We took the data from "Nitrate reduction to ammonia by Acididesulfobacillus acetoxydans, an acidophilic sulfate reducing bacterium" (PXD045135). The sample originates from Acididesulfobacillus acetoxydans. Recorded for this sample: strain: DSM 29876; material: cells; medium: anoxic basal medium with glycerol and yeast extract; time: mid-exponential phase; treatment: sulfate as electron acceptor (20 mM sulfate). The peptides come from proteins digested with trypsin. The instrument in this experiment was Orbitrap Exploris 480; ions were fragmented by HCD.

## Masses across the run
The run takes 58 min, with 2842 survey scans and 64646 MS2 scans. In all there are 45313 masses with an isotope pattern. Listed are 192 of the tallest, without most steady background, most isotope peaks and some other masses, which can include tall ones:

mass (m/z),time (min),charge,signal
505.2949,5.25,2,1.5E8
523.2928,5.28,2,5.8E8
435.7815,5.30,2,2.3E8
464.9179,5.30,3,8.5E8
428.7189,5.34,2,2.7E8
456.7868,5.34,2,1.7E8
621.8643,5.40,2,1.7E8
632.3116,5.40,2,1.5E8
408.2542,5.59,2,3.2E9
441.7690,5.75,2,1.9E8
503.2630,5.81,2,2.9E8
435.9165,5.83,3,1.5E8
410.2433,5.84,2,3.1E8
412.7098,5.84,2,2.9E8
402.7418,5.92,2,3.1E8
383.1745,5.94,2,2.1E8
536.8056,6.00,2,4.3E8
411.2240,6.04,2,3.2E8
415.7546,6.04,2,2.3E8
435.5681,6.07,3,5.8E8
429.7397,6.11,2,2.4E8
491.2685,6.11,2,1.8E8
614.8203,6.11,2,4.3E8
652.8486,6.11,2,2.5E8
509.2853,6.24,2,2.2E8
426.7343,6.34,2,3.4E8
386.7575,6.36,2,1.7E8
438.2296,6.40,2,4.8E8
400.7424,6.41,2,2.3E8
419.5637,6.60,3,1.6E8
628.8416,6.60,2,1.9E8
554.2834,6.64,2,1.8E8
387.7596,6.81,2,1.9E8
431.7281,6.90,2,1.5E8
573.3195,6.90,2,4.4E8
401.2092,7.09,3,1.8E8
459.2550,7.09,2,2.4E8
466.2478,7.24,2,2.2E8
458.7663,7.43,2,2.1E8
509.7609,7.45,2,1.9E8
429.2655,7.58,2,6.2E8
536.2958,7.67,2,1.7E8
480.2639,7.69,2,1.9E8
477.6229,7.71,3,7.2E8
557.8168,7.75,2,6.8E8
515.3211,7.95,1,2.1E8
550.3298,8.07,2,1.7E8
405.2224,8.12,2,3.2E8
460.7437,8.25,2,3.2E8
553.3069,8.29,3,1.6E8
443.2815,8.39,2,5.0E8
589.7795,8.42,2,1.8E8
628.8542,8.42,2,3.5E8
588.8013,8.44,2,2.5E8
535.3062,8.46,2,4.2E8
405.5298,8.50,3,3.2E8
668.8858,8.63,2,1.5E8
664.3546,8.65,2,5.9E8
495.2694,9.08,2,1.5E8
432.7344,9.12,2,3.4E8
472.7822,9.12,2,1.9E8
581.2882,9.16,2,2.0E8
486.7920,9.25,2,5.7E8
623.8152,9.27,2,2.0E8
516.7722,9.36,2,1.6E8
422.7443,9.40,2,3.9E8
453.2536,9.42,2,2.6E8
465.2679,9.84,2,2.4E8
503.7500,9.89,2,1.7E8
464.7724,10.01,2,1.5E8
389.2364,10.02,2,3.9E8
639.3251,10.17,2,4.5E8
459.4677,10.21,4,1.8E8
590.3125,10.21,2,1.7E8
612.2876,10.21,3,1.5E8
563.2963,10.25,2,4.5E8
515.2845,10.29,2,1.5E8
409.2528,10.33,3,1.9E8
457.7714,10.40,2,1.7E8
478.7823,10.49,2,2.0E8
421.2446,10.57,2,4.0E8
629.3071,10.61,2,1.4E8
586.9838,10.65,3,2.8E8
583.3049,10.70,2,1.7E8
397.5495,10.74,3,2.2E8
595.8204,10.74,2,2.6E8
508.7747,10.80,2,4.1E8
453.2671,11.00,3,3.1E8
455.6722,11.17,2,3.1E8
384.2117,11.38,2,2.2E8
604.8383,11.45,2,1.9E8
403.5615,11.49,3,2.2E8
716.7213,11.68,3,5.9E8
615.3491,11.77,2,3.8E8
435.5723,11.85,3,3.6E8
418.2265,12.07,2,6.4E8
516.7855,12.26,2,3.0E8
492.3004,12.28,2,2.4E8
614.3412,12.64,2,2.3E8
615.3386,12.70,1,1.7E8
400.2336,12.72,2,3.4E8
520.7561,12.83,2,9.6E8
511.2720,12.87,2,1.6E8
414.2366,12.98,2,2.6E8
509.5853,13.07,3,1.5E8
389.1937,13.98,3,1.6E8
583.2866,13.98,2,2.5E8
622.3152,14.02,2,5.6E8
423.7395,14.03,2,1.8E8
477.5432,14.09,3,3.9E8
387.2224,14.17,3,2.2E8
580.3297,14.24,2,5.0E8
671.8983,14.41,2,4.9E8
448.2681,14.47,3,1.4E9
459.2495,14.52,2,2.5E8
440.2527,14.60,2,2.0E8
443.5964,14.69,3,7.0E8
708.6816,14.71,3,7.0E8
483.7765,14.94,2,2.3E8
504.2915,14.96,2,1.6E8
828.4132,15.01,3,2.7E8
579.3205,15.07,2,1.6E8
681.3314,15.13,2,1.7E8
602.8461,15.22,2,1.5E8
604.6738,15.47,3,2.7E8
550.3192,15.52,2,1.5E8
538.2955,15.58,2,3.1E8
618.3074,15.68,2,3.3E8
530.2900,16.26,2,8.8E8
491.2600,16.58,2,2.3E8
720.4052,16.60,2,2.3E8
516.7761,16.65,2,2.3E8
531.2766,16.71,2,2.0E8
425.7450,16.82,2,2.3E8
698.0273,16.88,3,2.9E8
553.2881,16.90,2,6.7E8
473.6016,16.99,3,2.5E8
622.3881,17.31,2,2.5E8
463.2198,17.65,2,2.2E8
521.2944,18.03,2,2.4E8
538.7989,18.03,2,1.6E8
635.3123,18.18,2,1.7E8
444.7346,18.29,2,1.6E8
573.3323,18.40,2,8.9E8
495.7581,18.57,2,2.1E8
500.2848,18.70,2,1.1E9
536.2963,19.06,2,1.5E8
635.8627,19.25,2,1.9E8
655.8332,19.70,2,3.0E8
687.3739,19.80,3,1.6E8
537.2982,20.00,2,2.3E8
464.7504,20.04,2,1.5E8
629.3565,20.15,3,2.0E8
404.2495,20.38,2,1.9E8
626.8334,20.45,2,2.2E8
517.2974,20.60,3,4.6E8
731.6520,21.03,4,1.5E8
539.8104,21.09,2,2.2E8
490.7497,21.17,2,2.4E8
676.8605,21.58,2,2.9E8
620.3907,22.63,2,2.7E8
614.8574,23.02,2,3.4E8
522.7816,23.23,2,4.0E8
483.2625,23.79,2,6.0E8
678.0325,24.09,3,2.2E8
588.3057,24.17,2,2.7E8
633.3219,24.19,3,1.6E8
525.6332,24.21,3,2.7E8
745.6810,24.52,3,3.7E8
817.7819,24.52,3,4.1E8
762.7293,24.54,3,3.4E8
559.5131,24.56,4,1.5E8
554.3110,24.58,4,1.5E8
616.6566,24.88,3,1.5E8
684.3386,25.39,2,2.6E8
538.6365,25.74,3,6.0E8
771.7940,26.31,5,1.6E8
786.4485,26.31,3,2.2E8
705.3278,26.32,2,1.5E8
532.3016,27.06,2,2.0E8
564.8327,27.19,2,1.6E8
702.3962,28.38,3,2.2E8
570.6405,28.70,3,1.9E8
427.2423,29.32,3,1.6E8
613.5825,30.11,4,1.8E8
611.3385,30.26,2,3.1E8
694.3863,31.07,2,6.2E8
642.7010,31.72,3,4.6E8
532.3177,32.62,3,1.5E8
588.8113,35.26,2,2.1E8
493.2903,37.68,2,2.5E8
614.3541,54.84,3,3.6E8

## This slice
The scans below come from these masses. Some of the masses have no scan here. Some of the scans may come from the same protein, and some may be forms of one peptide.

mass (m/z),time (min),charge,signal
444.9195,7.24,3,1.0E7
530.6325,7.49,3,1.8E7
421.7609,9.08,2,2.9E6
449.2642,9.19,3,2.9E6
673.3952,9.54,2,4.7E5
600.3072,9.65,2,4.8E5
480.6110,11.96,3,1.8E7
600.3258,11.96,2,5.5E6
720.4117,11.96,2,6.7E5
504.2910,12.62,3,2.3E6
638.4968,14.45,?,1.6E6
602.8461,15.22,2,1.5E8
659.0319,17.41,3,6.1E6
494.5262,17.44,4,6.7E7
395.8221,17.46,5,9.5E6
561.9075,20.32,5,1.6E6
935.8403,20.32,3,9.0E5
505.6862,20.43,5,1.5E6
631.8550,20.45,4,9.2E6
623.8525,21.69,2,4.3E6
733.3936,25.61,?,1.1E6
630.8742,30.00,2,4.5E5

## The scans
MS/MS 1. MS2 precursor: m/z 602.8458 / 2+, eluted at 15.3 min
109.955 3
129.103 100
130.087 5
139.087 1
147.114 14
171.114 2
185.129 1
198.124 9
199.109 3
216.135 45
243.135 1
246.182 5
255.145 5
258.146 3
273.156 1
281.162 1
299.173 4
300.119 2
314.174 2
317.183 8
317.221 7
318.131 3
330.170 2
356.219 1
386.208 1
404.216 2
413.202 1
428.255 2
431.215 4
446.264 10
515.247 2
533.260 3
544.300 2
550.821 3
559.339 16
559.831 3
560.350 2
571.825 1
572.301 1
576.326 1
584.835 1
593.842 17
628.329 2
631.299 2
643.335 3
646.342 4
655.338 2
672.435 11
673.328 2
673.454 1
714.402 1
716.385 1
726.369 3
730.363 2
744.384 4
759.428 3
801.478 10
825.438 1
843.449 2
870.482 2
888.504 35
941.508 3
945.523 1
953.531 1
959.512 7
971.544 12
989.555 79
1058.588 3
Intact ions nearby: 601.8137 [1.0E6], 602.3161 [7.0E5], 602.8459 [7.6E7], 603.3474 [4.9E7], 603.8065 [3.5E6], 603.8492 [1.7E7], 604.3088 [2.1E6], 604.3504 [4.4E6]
Annotation:
  147.114 y1 +K
  246.182 y2 +V
  317.221 y3 +A
  446.264 y4 +E
  559.339 y5 +I
  672.435 y6 +I
  801.478 y7 +E
  888.504 y8 +S
  989.555 y9 +T
  216.135 b2 +SK
  317.183 b3 +T
  404.216 b4 +S
  533.260 b5 +E
  646.342 b6 +I
  759.428 b7 +I
  959.512 b9 +EA
  1058.588 b10 +V
  129.103 y1-H2O
  130.087 y1-NH3
  428.255 y4-H2O
  971.544 y9-H2O
  550.821 y10-NH3++
  198.124 b2-H2O
  199.109 b2-NH3
  299.173 b3-H2O
  386.208 b4-H2O
  515.247 b5-H2O
  628.329 b6-H2O
  941.508 b9-H2O
  593.842 parent-H2O++
  171.114 internal-AV
  243.135 internal-EI
  300.119 internal-TSE-H2O
  314.174 internal-IEA
  318.131 internal-TSE
  330.170 internal-SEI
  356.219 internal-EII
  431.215 internal-TSEI
Plausible peptides:
* SKTSEIIEAVK, very strong
Protein: Large ribosomal subunit protein bL12 (rplL, A0A8S0WEH6)

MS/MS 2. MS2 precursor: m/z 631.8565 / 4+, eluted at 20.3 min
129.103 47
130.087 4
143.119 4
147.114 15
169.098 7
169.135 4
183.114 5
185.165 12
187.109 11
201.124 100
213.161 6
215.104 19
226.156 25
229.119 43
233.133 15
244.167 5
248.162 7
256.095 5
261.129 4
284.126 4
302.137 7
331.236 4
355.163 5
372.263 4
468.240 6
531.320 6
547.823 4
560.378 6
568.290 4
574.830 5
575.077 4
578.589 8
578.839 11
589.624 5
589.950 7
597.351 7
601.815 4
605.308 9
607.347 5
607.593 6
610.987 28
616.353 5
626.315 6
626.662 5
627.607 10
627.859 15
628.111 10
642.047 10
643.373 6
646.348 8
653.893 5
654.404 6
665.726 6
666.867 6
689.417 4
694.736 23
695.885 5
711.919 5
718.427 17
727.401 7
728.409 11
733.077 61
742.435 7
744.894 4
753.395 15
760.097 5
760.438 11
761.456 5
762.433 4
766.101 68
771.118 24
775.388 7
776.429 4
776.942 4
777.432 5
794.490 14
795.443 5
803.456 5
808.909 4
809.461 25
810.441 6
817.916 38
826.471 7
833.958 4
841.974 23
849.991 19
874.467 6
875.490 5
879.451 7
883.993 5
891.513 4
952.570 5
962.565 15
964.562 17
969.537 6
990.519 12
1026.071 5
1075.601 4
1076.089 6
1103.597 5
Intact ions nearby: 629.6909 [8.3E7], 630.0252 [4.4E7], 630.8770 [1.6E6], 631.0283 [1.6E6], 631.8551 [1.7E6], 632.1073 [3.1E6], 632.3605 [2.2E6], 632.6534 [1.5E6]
Annotation:
  147.114 y1 +K
  331.236 y3 +AL
  531.320 y5 +AE
  646.348 y6 +D
  775.388 y7 +E
  990.519 y9 +SK
  1103.597 y10 +I
  616.353 y11++ +K
  849.991 y15++
  962.565 y17++ +PK
  642.047 y17+++
  665.726 y18+++ +A
  694.736 y19+++ +S
  733.077 y20+++ +D
  766.101 y21+++ +V
  574.830 y21++++
  229.119 b2 +DL
  129.103 y1-H2O
  130.087 y1-NH3
  607.347 y11-H2O++
  201.124 a2
  284.126 internal-VDS-H2O
  302.137 internal-VDS
  575.077 y21++++ M+1
Plausible peptides:
* DLVDSAPKPIKEKISKEDAEALK, very strong
Protein: Large ribosomal subunit protein bL12 (rplL, A0A8S0WEH6)

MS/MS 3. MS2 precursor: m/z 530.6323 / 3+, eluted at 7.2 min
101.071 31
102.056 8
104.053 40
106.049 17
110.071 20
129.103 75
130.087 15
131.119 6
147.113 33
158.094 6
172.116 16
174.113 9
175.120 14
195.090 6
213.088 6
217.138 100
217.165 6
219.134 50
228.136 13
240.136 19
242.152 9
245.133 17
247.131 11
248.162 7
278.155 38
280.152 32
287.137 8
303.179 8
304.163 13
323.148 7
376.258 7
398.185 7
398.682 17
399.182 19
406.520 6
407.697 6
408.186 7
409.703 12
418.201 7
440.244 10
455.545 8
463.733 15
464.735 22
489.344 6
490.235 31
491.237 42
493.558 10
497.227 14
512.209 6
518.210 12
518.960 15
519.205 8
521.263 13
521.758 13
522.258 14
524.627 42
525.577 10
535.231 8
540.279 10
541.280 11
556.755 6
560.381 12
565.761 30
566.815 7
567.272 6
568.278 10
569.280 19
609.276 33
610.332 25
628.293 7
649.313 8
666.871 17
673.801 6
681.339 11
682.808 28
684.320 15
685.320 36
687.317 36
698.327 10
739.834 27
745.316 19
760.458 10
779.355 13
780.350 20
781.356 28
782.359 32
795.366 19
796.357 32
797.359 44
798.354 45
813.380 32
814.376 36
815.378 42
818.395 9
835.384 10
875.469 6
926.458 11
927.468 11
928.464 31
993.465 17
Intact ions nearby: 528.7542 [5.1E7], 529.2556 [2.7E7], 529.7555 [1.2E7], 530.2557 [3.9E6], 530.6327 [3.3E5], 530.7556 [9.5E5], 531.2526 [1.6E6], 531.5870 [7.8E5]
Annotation:
  147.113 y1 +K
  248.162 y2 +T
  376.258 y3 +K
  489.344 y4 +L
  560.381 y5 +A
  760.458 y7 +AE
  566.815 y10++ +KED
  610.332 y11++ +S
  666.871 y12++ +I
  129.103 y1-H2O
  130.087 y1-NH3
  240.136 b2-H2O
  440.244 b4-H2O
  102.056 a1
  524.627 parent-H2O+++
Plausible peptides:
* EKISKEDAEALKTK, strong
Protein: Large ribosomal subunit protein bL12 (rplL, A0A8S0WEH6)
Another precursor seems to contribute: LNFSHGTHEEHGAR, charge 3, m/z 531.25; its peaks: y1 175.120, b2 228.136, y3 303.179, y5 569.280, y6 698.327, y7 835.384

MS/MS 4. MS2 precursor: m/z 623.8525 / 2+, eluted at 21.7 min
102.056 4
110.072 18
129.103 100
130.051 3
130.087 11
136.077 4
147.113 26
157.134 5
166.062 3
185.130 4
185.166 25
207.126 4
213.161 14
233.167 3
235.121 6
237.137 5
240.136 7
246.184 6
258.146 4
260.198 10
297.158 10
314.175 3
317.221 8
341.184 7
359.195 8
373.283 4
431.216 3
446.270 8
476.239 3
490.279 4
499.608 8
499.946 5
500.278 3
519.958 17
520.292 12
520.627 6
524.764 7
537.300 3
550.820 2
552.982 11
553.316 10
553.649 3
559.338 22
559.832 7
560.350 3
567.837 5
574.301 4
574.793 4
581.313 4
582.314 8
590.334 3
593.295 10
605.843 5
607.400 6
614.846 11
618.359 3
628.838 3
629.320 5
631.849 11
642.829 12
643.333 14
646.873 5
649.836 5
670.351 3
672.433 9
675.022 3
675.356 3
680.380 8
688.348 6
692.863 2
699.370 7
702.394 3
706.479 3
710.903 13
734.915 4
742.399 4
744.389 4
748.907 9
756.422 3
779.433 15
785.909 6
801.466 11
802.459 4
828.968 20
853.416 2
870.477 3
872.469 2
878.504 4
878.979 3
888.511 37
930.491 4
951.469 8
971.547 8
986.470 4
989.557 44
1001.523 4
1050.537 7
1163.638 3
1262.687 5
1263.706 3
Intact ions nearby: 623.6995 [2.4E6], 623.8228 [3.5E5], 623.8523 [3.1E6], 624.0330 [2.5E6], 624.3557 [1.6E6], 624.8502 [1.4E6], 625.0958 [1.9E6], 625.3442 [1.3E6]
Relative to scan 1, this peptide measures about 42.01 Da heavier. The peaks in common include scan 1's y1, y2, y3, y4, y6, y7, y8 and y9. Moved by the same mass: scan 1's b2 to 258.146, b3 to 359.195, b6 to 688.348, b9 to 1001.523.
Annotation:
  147.113 y1 +K
  246.184 y2 +V
  317.221 y3 +A
  446.270 y4 +E
  672.433 y6 +II
  801.466 y7 +E
  888.511 y8 +S
  989.557 y9 +T
  559.338 y10++ +K
  130.051 b1 +[Acetyl]-S
  258.146 b2 +K
  359.195 b3 +T
  688.348 b6 +SEI
  930.491 b8 +IE
  1001.523 b9 +A
  129.103 y1-H2O
  130.087 y1-NH3
  971.547 y9-H2O
  550.820 y10-NH3++
  240.136 b2-H2O
  341.184 b3-H2O
  670.351 b6-H2O
  102.056 a1
  614.846 parent-H2O++
  314.175 internal-IEA
  431.216 internal-TSEI
Plausible peptides:
* [Acetyl]-SKTSEIIEAVK, moderate
* SK[Acetyl]TSEIIEAVK, very weak
Protein: Large ribosomal subunit protein bL12 (rplL, A0A8S0WEH6)

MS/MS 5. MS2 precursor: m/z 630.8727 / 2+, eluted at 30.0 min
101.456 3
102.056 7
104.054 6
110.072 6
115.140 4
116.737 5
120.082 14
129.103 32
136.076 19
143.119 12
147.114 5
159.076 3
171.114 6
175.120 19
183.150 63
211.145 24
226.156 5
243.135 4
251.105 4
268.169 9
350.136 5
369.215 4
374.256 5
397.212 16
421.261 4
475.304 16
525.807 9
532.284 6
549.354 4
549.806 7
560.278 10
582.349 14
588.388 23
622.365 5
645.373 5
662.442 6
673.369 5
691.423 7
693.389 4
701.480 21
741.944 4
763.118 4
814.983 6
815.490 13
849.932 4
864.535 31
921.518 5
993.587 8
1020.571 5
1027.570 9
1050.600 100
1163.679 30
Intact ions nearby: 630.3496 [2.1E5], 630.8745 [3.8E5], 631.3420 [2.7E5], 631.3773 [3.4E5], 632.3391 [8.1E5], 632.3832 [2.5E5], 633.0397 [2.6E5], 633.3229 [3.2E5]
Annotation:
  175.120 y1 +R
  374.256 y3 +AK
  475.304 y4 +T
  588.388 y5 +L
  701.480 y6 +L
  864.535 y7 +Y
  993.587 y8 +E
  1050.600 y9 +G
  525.807 y9++
  1163.679 y10 +L
  582.349 y10++
  211.145 b2 +PL
  268.169 b3 +G
  397.212 b4 +E
  560.278 b5 +Y
  673.369 b6 +L
  183.150 a2
  369.215 a4
  532.284 a5
  622.365 parent-NH3++
  143.119 internal-LG-CO
  171.114 internal-LG
  350.136 internal-GEY
  102.056 imm E
  136.076 imm Y
Plausible peptides:
* PLGEYLLTAKR, very strong
Protein: RNA 2',3'-cyclic phosphodiesterase (DEACI_0345, A0A8S0X6E8)

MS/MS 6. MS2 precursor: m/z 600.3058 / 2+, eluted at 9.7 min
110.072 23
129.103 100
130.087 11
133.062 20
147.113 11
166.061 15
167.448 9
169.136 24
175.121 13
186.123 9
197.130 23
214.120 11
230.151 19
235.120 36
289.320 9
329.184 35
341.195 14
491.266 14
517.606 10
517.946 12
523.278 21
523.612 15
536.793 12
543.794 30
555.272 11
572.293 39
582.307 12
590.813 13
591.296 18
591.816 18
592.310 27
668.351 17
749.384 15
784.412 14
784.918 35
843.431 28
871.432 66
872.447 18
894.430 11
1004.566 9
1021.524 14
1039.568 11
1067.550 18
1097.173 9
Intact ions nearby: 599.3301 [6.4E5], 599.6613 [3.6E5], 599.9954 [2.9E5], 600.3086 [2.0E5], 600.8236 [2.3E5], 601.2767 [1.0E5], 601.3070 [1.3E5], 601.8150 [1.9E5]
Annotation: no assignments
Plausible peptides: unknown

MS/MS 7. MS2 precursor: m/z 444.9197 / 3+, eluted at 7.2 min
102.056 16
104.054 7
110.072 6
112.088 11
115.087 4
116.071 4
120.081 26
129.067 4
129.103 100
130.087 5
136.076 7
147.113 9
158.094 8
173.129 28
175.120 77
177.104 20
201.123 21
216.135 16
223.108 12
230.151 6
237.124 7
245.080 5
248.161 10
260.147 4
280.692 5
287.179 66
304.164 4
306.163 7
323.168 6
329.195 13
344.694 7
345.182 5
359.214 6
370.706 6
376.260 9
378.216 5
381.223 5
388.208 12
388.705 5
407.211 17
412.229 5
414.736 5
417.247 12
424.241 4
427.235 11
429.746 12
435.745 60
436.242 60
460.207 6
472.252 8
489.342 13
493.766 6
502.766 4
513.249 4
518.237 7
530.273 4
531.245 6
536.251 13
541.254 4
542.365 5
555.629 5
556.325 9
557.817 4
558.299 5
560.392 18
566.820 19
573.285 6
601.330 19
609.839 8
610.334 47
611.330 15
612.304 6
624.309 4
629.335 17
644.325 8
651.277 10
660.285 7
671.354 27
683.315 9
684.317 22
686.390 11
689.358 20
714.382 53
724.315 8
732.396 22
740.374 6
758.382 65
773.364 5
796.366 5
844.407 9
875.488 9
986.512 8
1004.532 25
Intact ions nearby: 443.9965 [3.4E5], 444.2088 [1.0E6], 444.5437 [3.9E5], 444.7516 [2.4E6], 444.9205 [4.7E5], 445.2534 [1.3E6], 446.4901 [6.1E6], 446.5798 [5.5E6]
Compared with scan 3, the neutral mass is about 257.14 Da lighter. The peaks in common include scan 3's y1, y2, y3, y4, y10++ and y11++.
Annotation:
  147.113 y1 +K
  248.161 y2 +T
  376.260 y3 +K
  489.342 y4 +L
  280.692 y5++ +A
  875.488 y8 +DAE
  1004.532 y9 +E
  502.766 y9++
  566.820 y10++ +K
  378.216 y10+++
  610.334 y11++ +S
  201.123 b2 +IS
  573.285 b5 +KED
  644.325 b6 +A
  773.364 b7 +E
  844.407 b8 +A
  129.103 y1-H2O
  130.087 y1-NH3
  230.151 y2-H2O
  116.071 y2-NH3++
  542.365 y5-H2O
  986.512 y9-H2O
  493.766 y9-H2O++
  557.817 y10-H2O++
  558.299 y10-NH3++
  601.330 y11-H2O++
  173.129 a2
  460.207 internal-SKED
  102.056 imm E
Plausible peptides:
* ISKEDAEALKTK, very strong
Protein: Large ribosomal subunit protein bL12 (rplL, A0A8S0WEH6)

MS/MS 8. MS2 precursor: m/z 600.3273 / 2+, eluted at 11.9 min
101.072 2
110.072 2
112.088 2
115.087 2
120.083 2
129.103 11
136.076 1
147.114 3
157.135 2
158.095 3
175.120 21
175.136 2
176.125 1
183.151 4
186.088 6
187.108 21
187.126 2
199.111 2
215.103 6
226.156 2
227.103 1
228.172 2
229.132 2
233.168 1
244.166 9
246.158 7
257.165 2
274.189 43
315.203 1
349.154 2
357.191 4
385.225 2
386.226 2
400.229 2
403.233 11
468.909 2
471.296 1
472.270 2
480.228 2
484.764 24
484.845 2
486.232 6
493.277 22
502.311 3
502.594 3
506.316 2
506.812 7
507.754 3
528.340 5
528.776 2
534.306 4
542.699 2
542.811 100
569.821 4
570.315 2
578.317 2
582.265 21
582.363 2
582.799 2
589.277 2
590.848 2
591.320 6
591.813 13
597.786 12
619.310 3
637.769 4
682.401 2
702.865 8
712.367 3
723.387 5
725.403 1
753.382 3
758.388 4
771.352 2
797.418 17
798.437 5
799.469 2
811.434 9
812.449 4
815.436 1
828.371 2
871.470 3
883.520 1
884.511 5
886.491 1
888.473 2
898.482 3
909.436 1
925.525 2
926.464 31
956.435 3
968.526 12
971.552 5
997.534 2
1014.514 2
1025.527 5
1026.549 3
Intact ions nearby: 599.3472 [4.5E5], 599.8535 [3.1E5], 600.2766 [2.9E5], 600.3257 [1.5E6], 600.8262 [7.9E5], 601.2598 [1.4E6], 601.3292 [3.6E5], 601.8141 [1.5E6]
Annotation:
  175.120 y1 +R
  274.189 y2 +V
  403.233 y3 +E
  619.310 y5 +TD
  493.277 y8++ +PIR
  542.811 y9++ +V
  215.103 b2 +DV
  797.418 b7
  926.464 b8 +E
  1025.527 b9 +V
  158.095 y1-NH3
  257.165 y2-NH3
  385.225 y3-H2O
  758.388 y6-NH3
  871.470 y7-NH3
  968.526 y8-NH3
  484.764 y8-NH3++
  909.436 b8-NH3
  187.108 a2
  997.534 a9
  591.320 parent-H2O++
  591.813 parent-NH3++
  712.367 internal-PIRTDE
  112.088 imm R-NH3
  176.125 y1 M+1
Plausible peptides:
* DVPIRTDEVR, very strong
Protein: RNA 2',3'-cyclic phosphodiesterase (DEACI_0345, A0A8S0X6E8)

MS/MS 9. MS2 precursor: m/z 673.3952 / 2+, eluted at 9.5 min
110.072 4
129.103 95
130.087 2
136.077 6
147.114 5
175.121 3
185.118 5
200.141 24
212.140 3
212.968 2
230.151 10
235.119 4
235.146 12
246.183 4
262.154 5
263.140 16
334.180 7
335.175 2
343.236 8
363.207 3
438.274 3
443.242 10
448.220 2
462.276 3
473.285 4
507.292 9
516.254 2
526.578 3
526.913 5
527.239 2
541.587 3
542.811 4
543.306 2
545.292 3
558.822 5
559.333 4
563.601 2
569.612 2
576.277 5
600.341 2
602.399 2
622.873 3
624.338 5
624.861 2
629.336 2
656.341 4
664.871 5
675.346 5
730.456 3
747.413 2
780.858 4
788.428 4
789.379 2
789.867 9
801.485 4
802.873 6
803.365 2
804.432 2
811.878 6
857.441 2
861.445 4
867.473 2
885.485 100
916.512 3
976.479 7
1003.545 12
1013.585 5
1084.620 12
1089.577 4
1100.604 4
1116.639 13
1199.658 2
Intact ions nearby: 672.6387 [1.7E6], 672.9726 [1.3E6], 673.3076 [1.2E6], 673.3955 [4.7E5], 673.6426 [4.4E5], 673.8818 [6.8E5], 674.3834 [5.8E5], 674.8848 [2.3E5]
Annotation:
  147.114 y1 +K
  246.183 y2 +V
  602.399 y5 +KVE
  730.456 y7 +GA
  801.485 y8 +A
  916.512 y9 +D
  1003.545 y10 +S
  1116.639 y11 +L
  558.822 y11++
  622.873 y12++ +K
  230.151 b2 +TK
  343.236 b3 +L
  545.292 b5 +SD
  1100.604 b11
  1199.658 b12 +V
  600.341 b12++
  129.103 y1-H2O
  130.087 y1-NH3
  212.140 b2-H2O
  656.341 b7-NH3
  664.871 parent-NH3++
Plausible peptides:
* TKLSDAGAKVEVK, very strong
Protein: Large ribosomal subunit protein bL12 (rplL, A0A8S0WEH6)

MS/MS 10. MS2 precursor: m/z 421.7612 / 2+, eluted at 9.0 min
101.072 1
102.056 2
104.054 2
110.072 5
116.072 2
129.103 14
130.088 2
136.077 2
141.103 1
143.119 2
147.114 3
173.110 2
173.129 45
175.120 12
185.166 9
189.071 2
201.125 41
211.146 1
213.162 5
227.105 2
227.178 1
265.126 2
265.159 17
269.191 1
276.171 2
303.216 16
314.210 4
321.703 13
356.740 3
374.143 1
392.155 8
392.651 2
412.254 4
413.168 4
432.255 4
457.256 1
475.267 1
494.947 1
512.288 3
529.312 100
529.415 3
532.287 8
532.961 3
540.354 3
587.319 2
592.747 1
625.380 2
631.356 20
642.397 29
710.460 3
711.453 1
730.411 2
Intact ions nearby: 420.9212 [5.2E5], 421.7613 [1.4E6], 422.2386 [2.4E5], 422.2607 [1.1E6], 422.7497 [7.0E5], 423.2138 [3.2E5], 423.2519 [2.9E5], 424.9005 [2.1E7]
Annotation:
  175.120 y1 +R
  303.216 y2 +K
  432.255 y3 +E
  529.312 y4 +P
  265.159 y4++
  642.397 y5 +L
  321.703 y5++
  201.125 b2 +SL
  314.210 b3 +L
  512.288 y4-NH3
  173.129 a2
  211.146 internal-LP
  227.105 internal-PE
  227.178 internal-LL
  102.056 imm E
Plausible peptides:
* SLLPEKR, very strong
Protein: Uncharacterized protein (DEACI_0199, A0A8S0W581)

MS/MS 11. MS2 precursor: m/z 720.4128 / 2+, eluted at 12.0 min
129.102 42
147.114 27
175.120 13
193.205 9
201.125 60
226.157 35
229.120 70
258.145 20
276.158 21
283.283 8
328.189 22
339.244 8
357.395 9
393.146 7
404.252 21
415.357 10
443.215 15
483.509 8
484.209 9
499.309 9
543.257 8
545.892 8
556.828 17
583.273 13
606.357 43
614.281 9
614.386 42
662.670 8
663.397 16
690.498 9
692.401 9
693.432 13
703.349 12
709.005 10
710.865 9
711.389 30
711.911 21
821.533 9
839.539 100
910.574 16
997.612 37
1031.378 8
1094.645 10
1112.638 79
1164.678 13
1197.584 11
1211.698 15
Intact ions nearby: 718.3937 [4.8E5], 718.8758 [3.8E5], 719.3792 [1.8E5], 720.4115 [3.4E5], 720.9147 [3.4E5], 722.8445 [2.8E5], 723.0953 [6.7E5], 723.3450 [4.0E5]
Annotation:
  147.114 y1 +K
  276.158 y2 +E
  404.252 y3 +K
  614.386 y5 +PI
  839.539 y7 +PK
  910.574 y8 +A
  997.612 y9 +S
  499.309 y9++
  1112.638 y10 +D
  556.828 y10++
  1211.698 y11 +V
  606.357 y11++
  229.120 b2 +DL
  328.189 b3 +V
  443.215 b4 +D
  1164.678 b11
  129.102 y1-H2O
  258.145 y2-H2O
  821.533 y7-H2O
  1094.645 y10-H2O
  583.273 b6-H2O
  201.125 a2
  711.911 parent-NH3++
  226.157 internal-PK
  693.432 internal-PKPIKE
Plausible peptides:
* DLVDSAPKPIKEK, very strong
Protein: Large ribosomal subunit protein bL12 (rplL, A0A8S0WEH6)

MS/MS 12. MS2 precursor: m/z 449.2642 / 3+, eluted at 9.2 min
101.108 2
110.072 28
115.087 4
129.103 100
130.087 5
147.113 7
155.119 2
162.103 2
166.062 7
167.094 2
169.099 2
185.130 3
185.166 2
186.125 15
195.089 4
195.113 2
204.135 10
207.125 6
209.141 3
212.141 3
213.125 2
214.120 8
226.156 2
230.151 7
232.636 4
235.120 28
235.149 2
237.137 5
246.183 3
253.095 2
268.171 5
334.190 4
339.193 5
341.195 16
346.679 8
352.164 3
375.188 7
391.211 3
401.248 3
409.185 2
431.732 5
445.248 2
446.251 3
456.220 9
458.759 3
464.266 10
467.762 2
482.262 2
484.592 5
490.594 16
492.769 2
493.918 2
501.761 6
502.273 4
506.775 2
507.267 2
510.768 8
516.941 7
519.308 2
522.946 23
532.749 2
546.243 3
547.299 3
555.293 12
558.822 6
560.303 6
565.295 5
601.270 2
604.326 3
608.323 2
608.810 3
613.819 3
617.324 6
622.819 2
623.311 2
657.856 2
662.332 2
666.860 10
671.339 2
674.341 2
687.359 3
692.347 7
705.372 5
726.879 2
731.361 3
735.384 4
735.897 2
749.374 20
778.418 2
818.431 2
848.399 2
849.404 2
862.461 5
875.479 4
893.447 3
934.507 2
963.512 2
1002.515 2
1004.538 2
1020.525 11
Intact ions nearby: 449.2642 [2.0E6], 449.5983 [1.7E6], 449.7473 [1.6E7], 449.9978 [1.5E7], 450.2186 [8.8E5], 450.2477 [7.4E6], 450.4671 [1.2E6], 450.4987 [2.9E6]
The same neutral mass as scan 9, at another charge and at about the same time. The peaks in common include that scan's b2, y1, y2 and y11++.
Annotation:
  147.113 y1 +K
  246.183 y2 +V
  401.248 y8++
  458.759 y9++ +D
  502.273 y10++ +S
  558.822 y11++ +L
  230.151 b2 +TK
  129.103 y1-H2O
  130.087 y1-NH3
  212.141 b2-H2O
  213.125 b2-NH3
  207.125 b4-NH3++
  101.108 imm K
Plausible peptides:
* TKLSDAGAKVEVK, strong
Protein: Large ribosomal subunit protein bL12 (rplL, A0A8S0WEH6)
Another precursor seems to contribute: TKPHVNVGTIGHVDHGK, charge 4, m/z 449.75; its peaks: y2 204.135, y3 341.195, y4 456.220, b4 464.266, y5 555.293, y6 692.347, y7 749.374, y8 862.461, y9 963.512, y10 1020.525

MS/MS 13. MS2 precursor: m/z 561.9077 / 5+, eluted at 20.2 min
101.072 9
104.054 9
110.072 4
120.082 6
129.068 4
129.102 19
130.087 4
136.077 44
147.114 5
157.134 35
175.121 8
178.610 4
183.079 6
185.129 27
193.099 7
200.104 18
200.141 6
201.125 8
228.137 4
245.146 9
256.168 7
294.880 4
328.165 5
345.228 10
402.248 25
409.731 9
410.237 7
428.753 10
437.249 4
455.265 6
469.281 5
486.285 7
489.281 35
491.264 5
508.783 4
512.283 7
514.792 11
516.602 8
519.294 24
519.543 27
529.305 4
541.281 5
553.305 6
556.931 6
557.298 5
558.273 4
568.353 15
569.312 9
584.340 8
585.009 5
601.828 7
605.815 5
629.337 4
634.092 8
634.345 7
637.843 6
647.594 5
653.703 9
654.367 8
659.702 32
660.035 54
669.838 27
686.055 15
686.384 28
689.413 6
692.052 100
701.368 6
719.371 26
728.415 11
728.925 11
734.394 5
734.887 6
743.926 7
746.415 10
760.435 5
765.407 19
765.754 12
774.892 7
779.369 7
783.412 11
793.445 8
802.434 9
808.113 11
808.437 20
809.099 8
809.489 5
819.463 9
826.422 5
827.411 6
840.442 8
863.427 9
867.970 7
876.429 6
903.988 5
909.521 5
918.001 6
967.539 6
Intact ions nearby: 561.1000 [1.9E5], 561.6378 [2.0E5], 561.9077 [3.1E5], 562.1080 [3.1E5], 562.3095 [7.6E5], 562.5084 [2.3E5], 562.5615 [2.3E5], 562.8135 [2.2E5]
Annotation:
  175.121 y1 +R
  345.228 y3 +GI
  402.248 y4 +G
  489.281 y5 +S
  245.146 y5++
  584.340 y16+++
  659.702 y18+++ +PE
  692.052 y19+++ +P
  746.415 y20+++ +Y
  765.407 y21+++ +G
  808.113 y22+++ +Q
  185.129 b2 +AL
  256.168 b3 +A
  512.283 b5 +QQ
  569.312 b6 +G
  760.435 y14-H2O++
  157.134 a2
  228.137 internal-GGI
  328.165 internal-AQQ
  101.072 imm Q
  110.072 imm H
  136.077 imm Y
  660.035 y18+++ M+1
Plausible peptides:
* ALAQQGYPPEGRPYRPHITLASGGIR, strong
Protein: RNA 2',3'-cyclic phosphodiesterase (DEACI_0345, A0A8S0X6E8)

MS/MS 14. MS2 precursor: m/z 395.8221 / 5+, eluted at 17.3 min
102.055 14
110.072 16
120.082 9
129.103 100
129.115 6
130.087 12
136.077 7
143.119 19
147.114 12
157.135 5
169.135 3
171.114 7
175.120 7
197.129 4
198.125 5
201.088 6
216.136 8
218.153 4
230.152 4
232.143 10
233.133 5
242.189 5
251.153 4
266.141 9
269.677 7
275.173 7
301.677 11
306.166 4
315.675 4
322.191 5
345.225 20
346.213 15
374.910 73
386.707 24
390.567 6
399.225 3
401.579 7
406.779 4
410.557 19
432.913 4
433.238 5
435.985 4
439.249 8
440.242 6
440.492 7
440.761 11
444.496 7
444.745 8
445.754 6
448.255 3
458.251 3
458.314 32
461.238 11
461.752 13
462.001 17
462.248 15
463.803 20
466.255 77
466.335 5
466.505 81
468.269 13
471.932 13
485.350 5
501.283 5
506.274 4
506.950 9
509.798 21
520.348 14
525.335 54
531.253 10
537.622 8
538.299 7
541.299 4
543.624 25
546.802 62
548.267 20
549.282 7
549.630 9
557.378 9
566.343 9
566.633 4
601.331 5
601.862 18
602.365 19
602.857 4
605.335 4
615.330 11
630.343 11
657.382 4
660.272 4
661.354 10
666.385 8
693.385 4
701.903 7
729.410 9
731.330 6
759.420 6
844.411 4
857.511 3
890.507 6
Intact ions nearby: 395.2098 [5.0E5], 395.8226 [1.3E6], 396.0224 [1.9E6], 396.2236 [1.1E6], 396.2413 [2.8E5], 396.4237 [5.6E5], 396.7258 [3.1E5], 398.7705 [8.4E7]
Relative to scan 7, this peptide measures about 642.34 Da heavier. The peaks in common include that scan's b8 and y1. Moved by the same mass, divided by the ion's charge: scan 7's y2 to 890.507 (y9 here), y5++ to 601.862 (y12++ here).
Annotation:
  147.114 y1 +K
  218.153 y2 +A
  275.173 y3 +G
  346.213 y4 +A
  461.238 y5 +D
  548.267 y6 +S
  661.354 y7 +L
  890.507 y9 +TK
  445.754 y9++
  509.798 y10++ +K
  566.343 y11++ +L
  601.862 y12++ +A
  401.579 y12+++
  666.385 y13++ +E
  701.903 y14++ +A
  468.269 y14+++
  759.420 y15++ +D
  549.630 y16+++ +E
  844.411 b8
  129.103 y1-H2O
  130.087 y1-NH3
  531.253 y6-NH3
  501.283 y10-NH3++
  657.382 y13-H2O++
  693.385 y14-NH3++
  102.055 imm E
  602.365 y12++ M+1
Plausible peptides:
* ISKEDAEALKTKLSDAGAK, very strong
Protein: Large ribosomal subunit protein bL12 (rplL, A0A8S0WEH6)
Another precursor seems to contribute: M[Oxidation]LNRVVLIGR, charge 3, m/z 396.24; its peaks: y1 175.120, y2 232.143, y3 345.225, y4 458.314, y5 557.378, b5 630.343, b6 729.410

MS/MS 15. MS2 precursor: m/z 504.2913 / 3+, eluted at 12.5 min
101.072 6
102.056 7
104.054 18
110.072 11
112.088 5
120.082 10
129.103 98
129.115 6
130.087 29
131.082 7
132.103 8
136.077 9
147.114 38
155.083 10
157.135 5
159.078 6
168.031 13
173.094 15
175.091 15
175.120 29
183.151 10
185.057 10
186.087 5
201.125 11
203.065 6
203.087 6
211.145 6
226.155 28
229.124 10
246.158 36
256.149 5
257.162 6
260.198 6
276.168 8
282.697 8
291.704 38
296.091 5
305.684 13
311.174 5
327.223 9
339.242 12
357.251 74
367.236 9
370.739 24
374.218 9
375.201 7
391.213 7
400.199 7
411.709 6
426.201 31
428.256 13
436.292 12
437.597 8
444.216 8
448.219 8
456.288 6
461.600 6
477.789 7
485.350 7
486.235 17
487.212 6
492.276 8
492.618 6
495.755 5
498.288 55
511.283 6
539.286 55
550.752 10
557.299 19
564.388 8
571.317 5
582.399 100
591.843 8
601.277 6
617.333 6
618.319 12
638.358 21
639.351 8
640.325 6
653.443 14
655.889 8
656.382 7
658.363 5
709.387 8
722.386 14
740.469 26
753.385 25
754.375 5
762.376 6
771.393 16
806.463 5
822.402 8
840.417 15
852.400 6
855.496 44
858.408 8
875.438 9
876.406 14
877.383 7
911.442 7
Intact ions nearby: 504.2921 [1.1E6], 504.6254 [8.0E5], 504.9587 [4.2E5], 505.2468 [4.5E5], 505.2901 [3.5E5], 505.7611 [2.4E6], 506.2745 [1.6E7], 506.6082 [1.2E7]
Annotation:
  147.114 y1 +K
  260.198 y2 +I
  357.251 y3 +P
  485.350 y4 +K
  582.399 y5 +P
  291.704 y5++
  653.443 y6 +A
  327.223 y6++
  740.469 y7 +S
  370.739 y7++
  855.496 y8 +D
  428.256 y8++
  477.789 y9++ +V
  591.843 y11++ +DL
  655.889 y12++ +K
  437.597 y12+++
  444.216 b4
  557.299 b5 +L
  771.393 b7 +VD
  129.103 y1-H2O
  130.087 y1-NH3
  339.242 y3-H2O
  311.174 b3-H2O
  426.201 b4-H2O
  539.286 b5-H2O
  638.358 b6-H2O
  753.385 b7-H2O
  840.417 b8-H2O
  911.442 b9-H2O
  617.333 b12-H2O++
  102.056 a1
  173.094 a2
  498.288 parent-H2O+++
  131.082 internal-SA-CO
  159.078 internal-SA
  183.151 internal-PI-CO
  185.057 internal-DS-H2O
  203.065 internal-DS
  211.145 internal-PI
  226.155 internal-PK
  436.292 internal-PKPI
Plausible peptides:
* EAKDLVDSAPKPIK, very strong
Protein: Large ribosomal subunit protein bL12 (rplL, A0A8S0WEH6)

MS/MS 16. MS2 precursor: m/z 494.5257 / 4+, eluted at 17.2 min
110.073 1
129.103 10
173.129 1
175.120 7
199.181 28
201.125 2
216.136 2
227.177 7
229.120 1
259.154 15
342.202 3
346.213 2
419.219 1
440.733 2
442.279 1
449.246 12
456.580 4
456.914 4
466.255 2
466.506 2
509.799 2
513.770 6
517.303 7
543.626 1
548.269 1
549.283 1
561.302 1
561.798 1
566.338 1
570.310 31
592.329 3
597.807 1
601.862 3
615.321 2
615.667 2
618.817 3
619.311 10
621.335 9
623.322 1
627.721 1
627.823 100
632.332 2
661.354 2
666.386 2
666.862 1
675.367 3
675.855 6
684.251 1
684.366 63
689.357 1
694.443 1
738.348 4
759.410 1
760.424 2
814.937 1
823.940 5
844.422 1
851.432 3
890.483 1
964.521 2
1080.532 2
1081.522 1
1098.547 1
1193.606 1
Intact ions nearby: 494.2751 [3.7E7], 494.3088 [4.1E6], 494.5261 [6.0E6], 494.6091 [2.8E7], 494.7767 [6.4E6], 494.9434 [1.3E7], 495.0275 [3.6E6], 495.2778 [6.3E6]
The same neutral mass as scan 14, at another charge and at about the same time. The peaks in common include scan 14's y4, y6, y7, y10++, y11++, y12++, y13++ and y15++.
Annotation:
  346.213 y4
  548.269 y6 +SD
  661.354 y7 +L
  890.483 y9 +TK
  509.799 y10++ +K
  566.338 y11++ +L
  601.862 y12++ +A
  666.386 y13++ +E
  759.410 y15++ +DA
  823.940 y16++ +E
  592.329 y17+++ +K
  621.335 y18+++ +S
  466.255 y18++++
  201.125 b2 +IS
  844.422 b8
  129.103 y1-H2O
  814.937 y16-H2O++
  173.129 a2
  466.506 y18++++ M+1
Plausible peptides:
* ISKEDAEALKTKLSDAGAK, strong
Protein: Large ribosomal subunit protein bL12 (rplL, A0A8S0WEH6)
Another precursor seems to contribute: ILDLEHKDWRR, charge 3, m/z 494.27; its peaks: y1 175.120, b2 227.177, b3 342.202, y3 517.303, y4 632.332, y5 760.424, b8 964.521

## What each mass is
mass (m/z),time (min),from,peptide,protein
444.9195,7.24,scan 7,ISKEDAEALKTK,rplL
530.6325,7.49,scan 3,EKISKEDAEALKTK,rplL
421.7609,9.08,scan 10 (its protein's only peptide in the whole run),SLLPEKR,Uncharacterized protein (A0A8S0W581) (rests on one peptide)
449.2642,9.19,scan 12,TKLSDAGAKVEVK,rplL
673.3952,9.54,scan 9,TKLSDAGAKVEVK,rplL
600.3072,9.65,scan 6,unassigned,-
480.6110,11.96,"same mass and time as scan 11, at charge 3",DLVDSAPKPIKEK,rplL
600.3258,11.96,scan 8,DVPIRTDEVR,"RNA 2',3'-cyclic phosphodiesterase (A0A8S0X6E8)"
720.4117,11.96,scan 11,DLVDSAPKPIKEK,rplL
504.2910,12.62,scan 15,EAKDLVDSAPKPIK,rplL
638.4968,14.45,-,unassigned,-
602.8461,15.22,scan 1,SKTSEIIEAVK,rplL
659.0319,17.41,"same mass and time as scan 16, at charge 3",ISKEDAEALKTKLSDAGAK,rplL
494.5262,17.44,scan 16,ISKEDAEALKTKLSDAGAK,rplL
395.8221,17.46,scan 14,ISKEDAEALKTKLSDAGAK,rplL
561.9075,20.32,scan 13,ALAQQGYPPEGRPYRPHITLASGGIR,"RNA 2',3'-cyclic phosphodiesterase (A0A8S0X6E8)"
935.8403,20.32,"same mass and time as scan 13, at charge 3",ALAQQGYPPEGRPYRPHITLASGGIR,"RNA 2',3'-cyclic phosphodiesterase (A0A8S0X6E8)"
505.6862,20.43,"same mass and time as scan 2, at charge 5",DLVDSAPKPIKEKISKEDAEALK,rplL
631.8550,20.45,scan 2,DLVDSAPKPIKEKISKEDAEALK,rplL
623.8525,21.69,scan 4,[Acetyl]-SKTSEIIEAVK (site uncertain),rplL
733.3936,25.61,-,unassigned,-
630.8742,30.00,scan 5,PLGEYLLTAKR,"RNA 2',3'-cyclic phosphodiesterase (A0A8S0X6E8)"

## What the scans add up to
- Scans 1, 2, 3, 4, 7, 9, 11, 12, 14, 15 and 16: 8 peptides of Large ribosomal subunit protein bL12 (rplL, A0A8S0WEH6). These scans cover residues 2-12 and 88-126 of its 126 residues.
- Scans 5, 8 and 13: 3 peptides of RNA 2',3'-cyclic phosphodiesterase (DEACI_0345, A0A8S0X6E8). These scans cover residues 109-134, 143-152 and 170-180 of its 183 residues.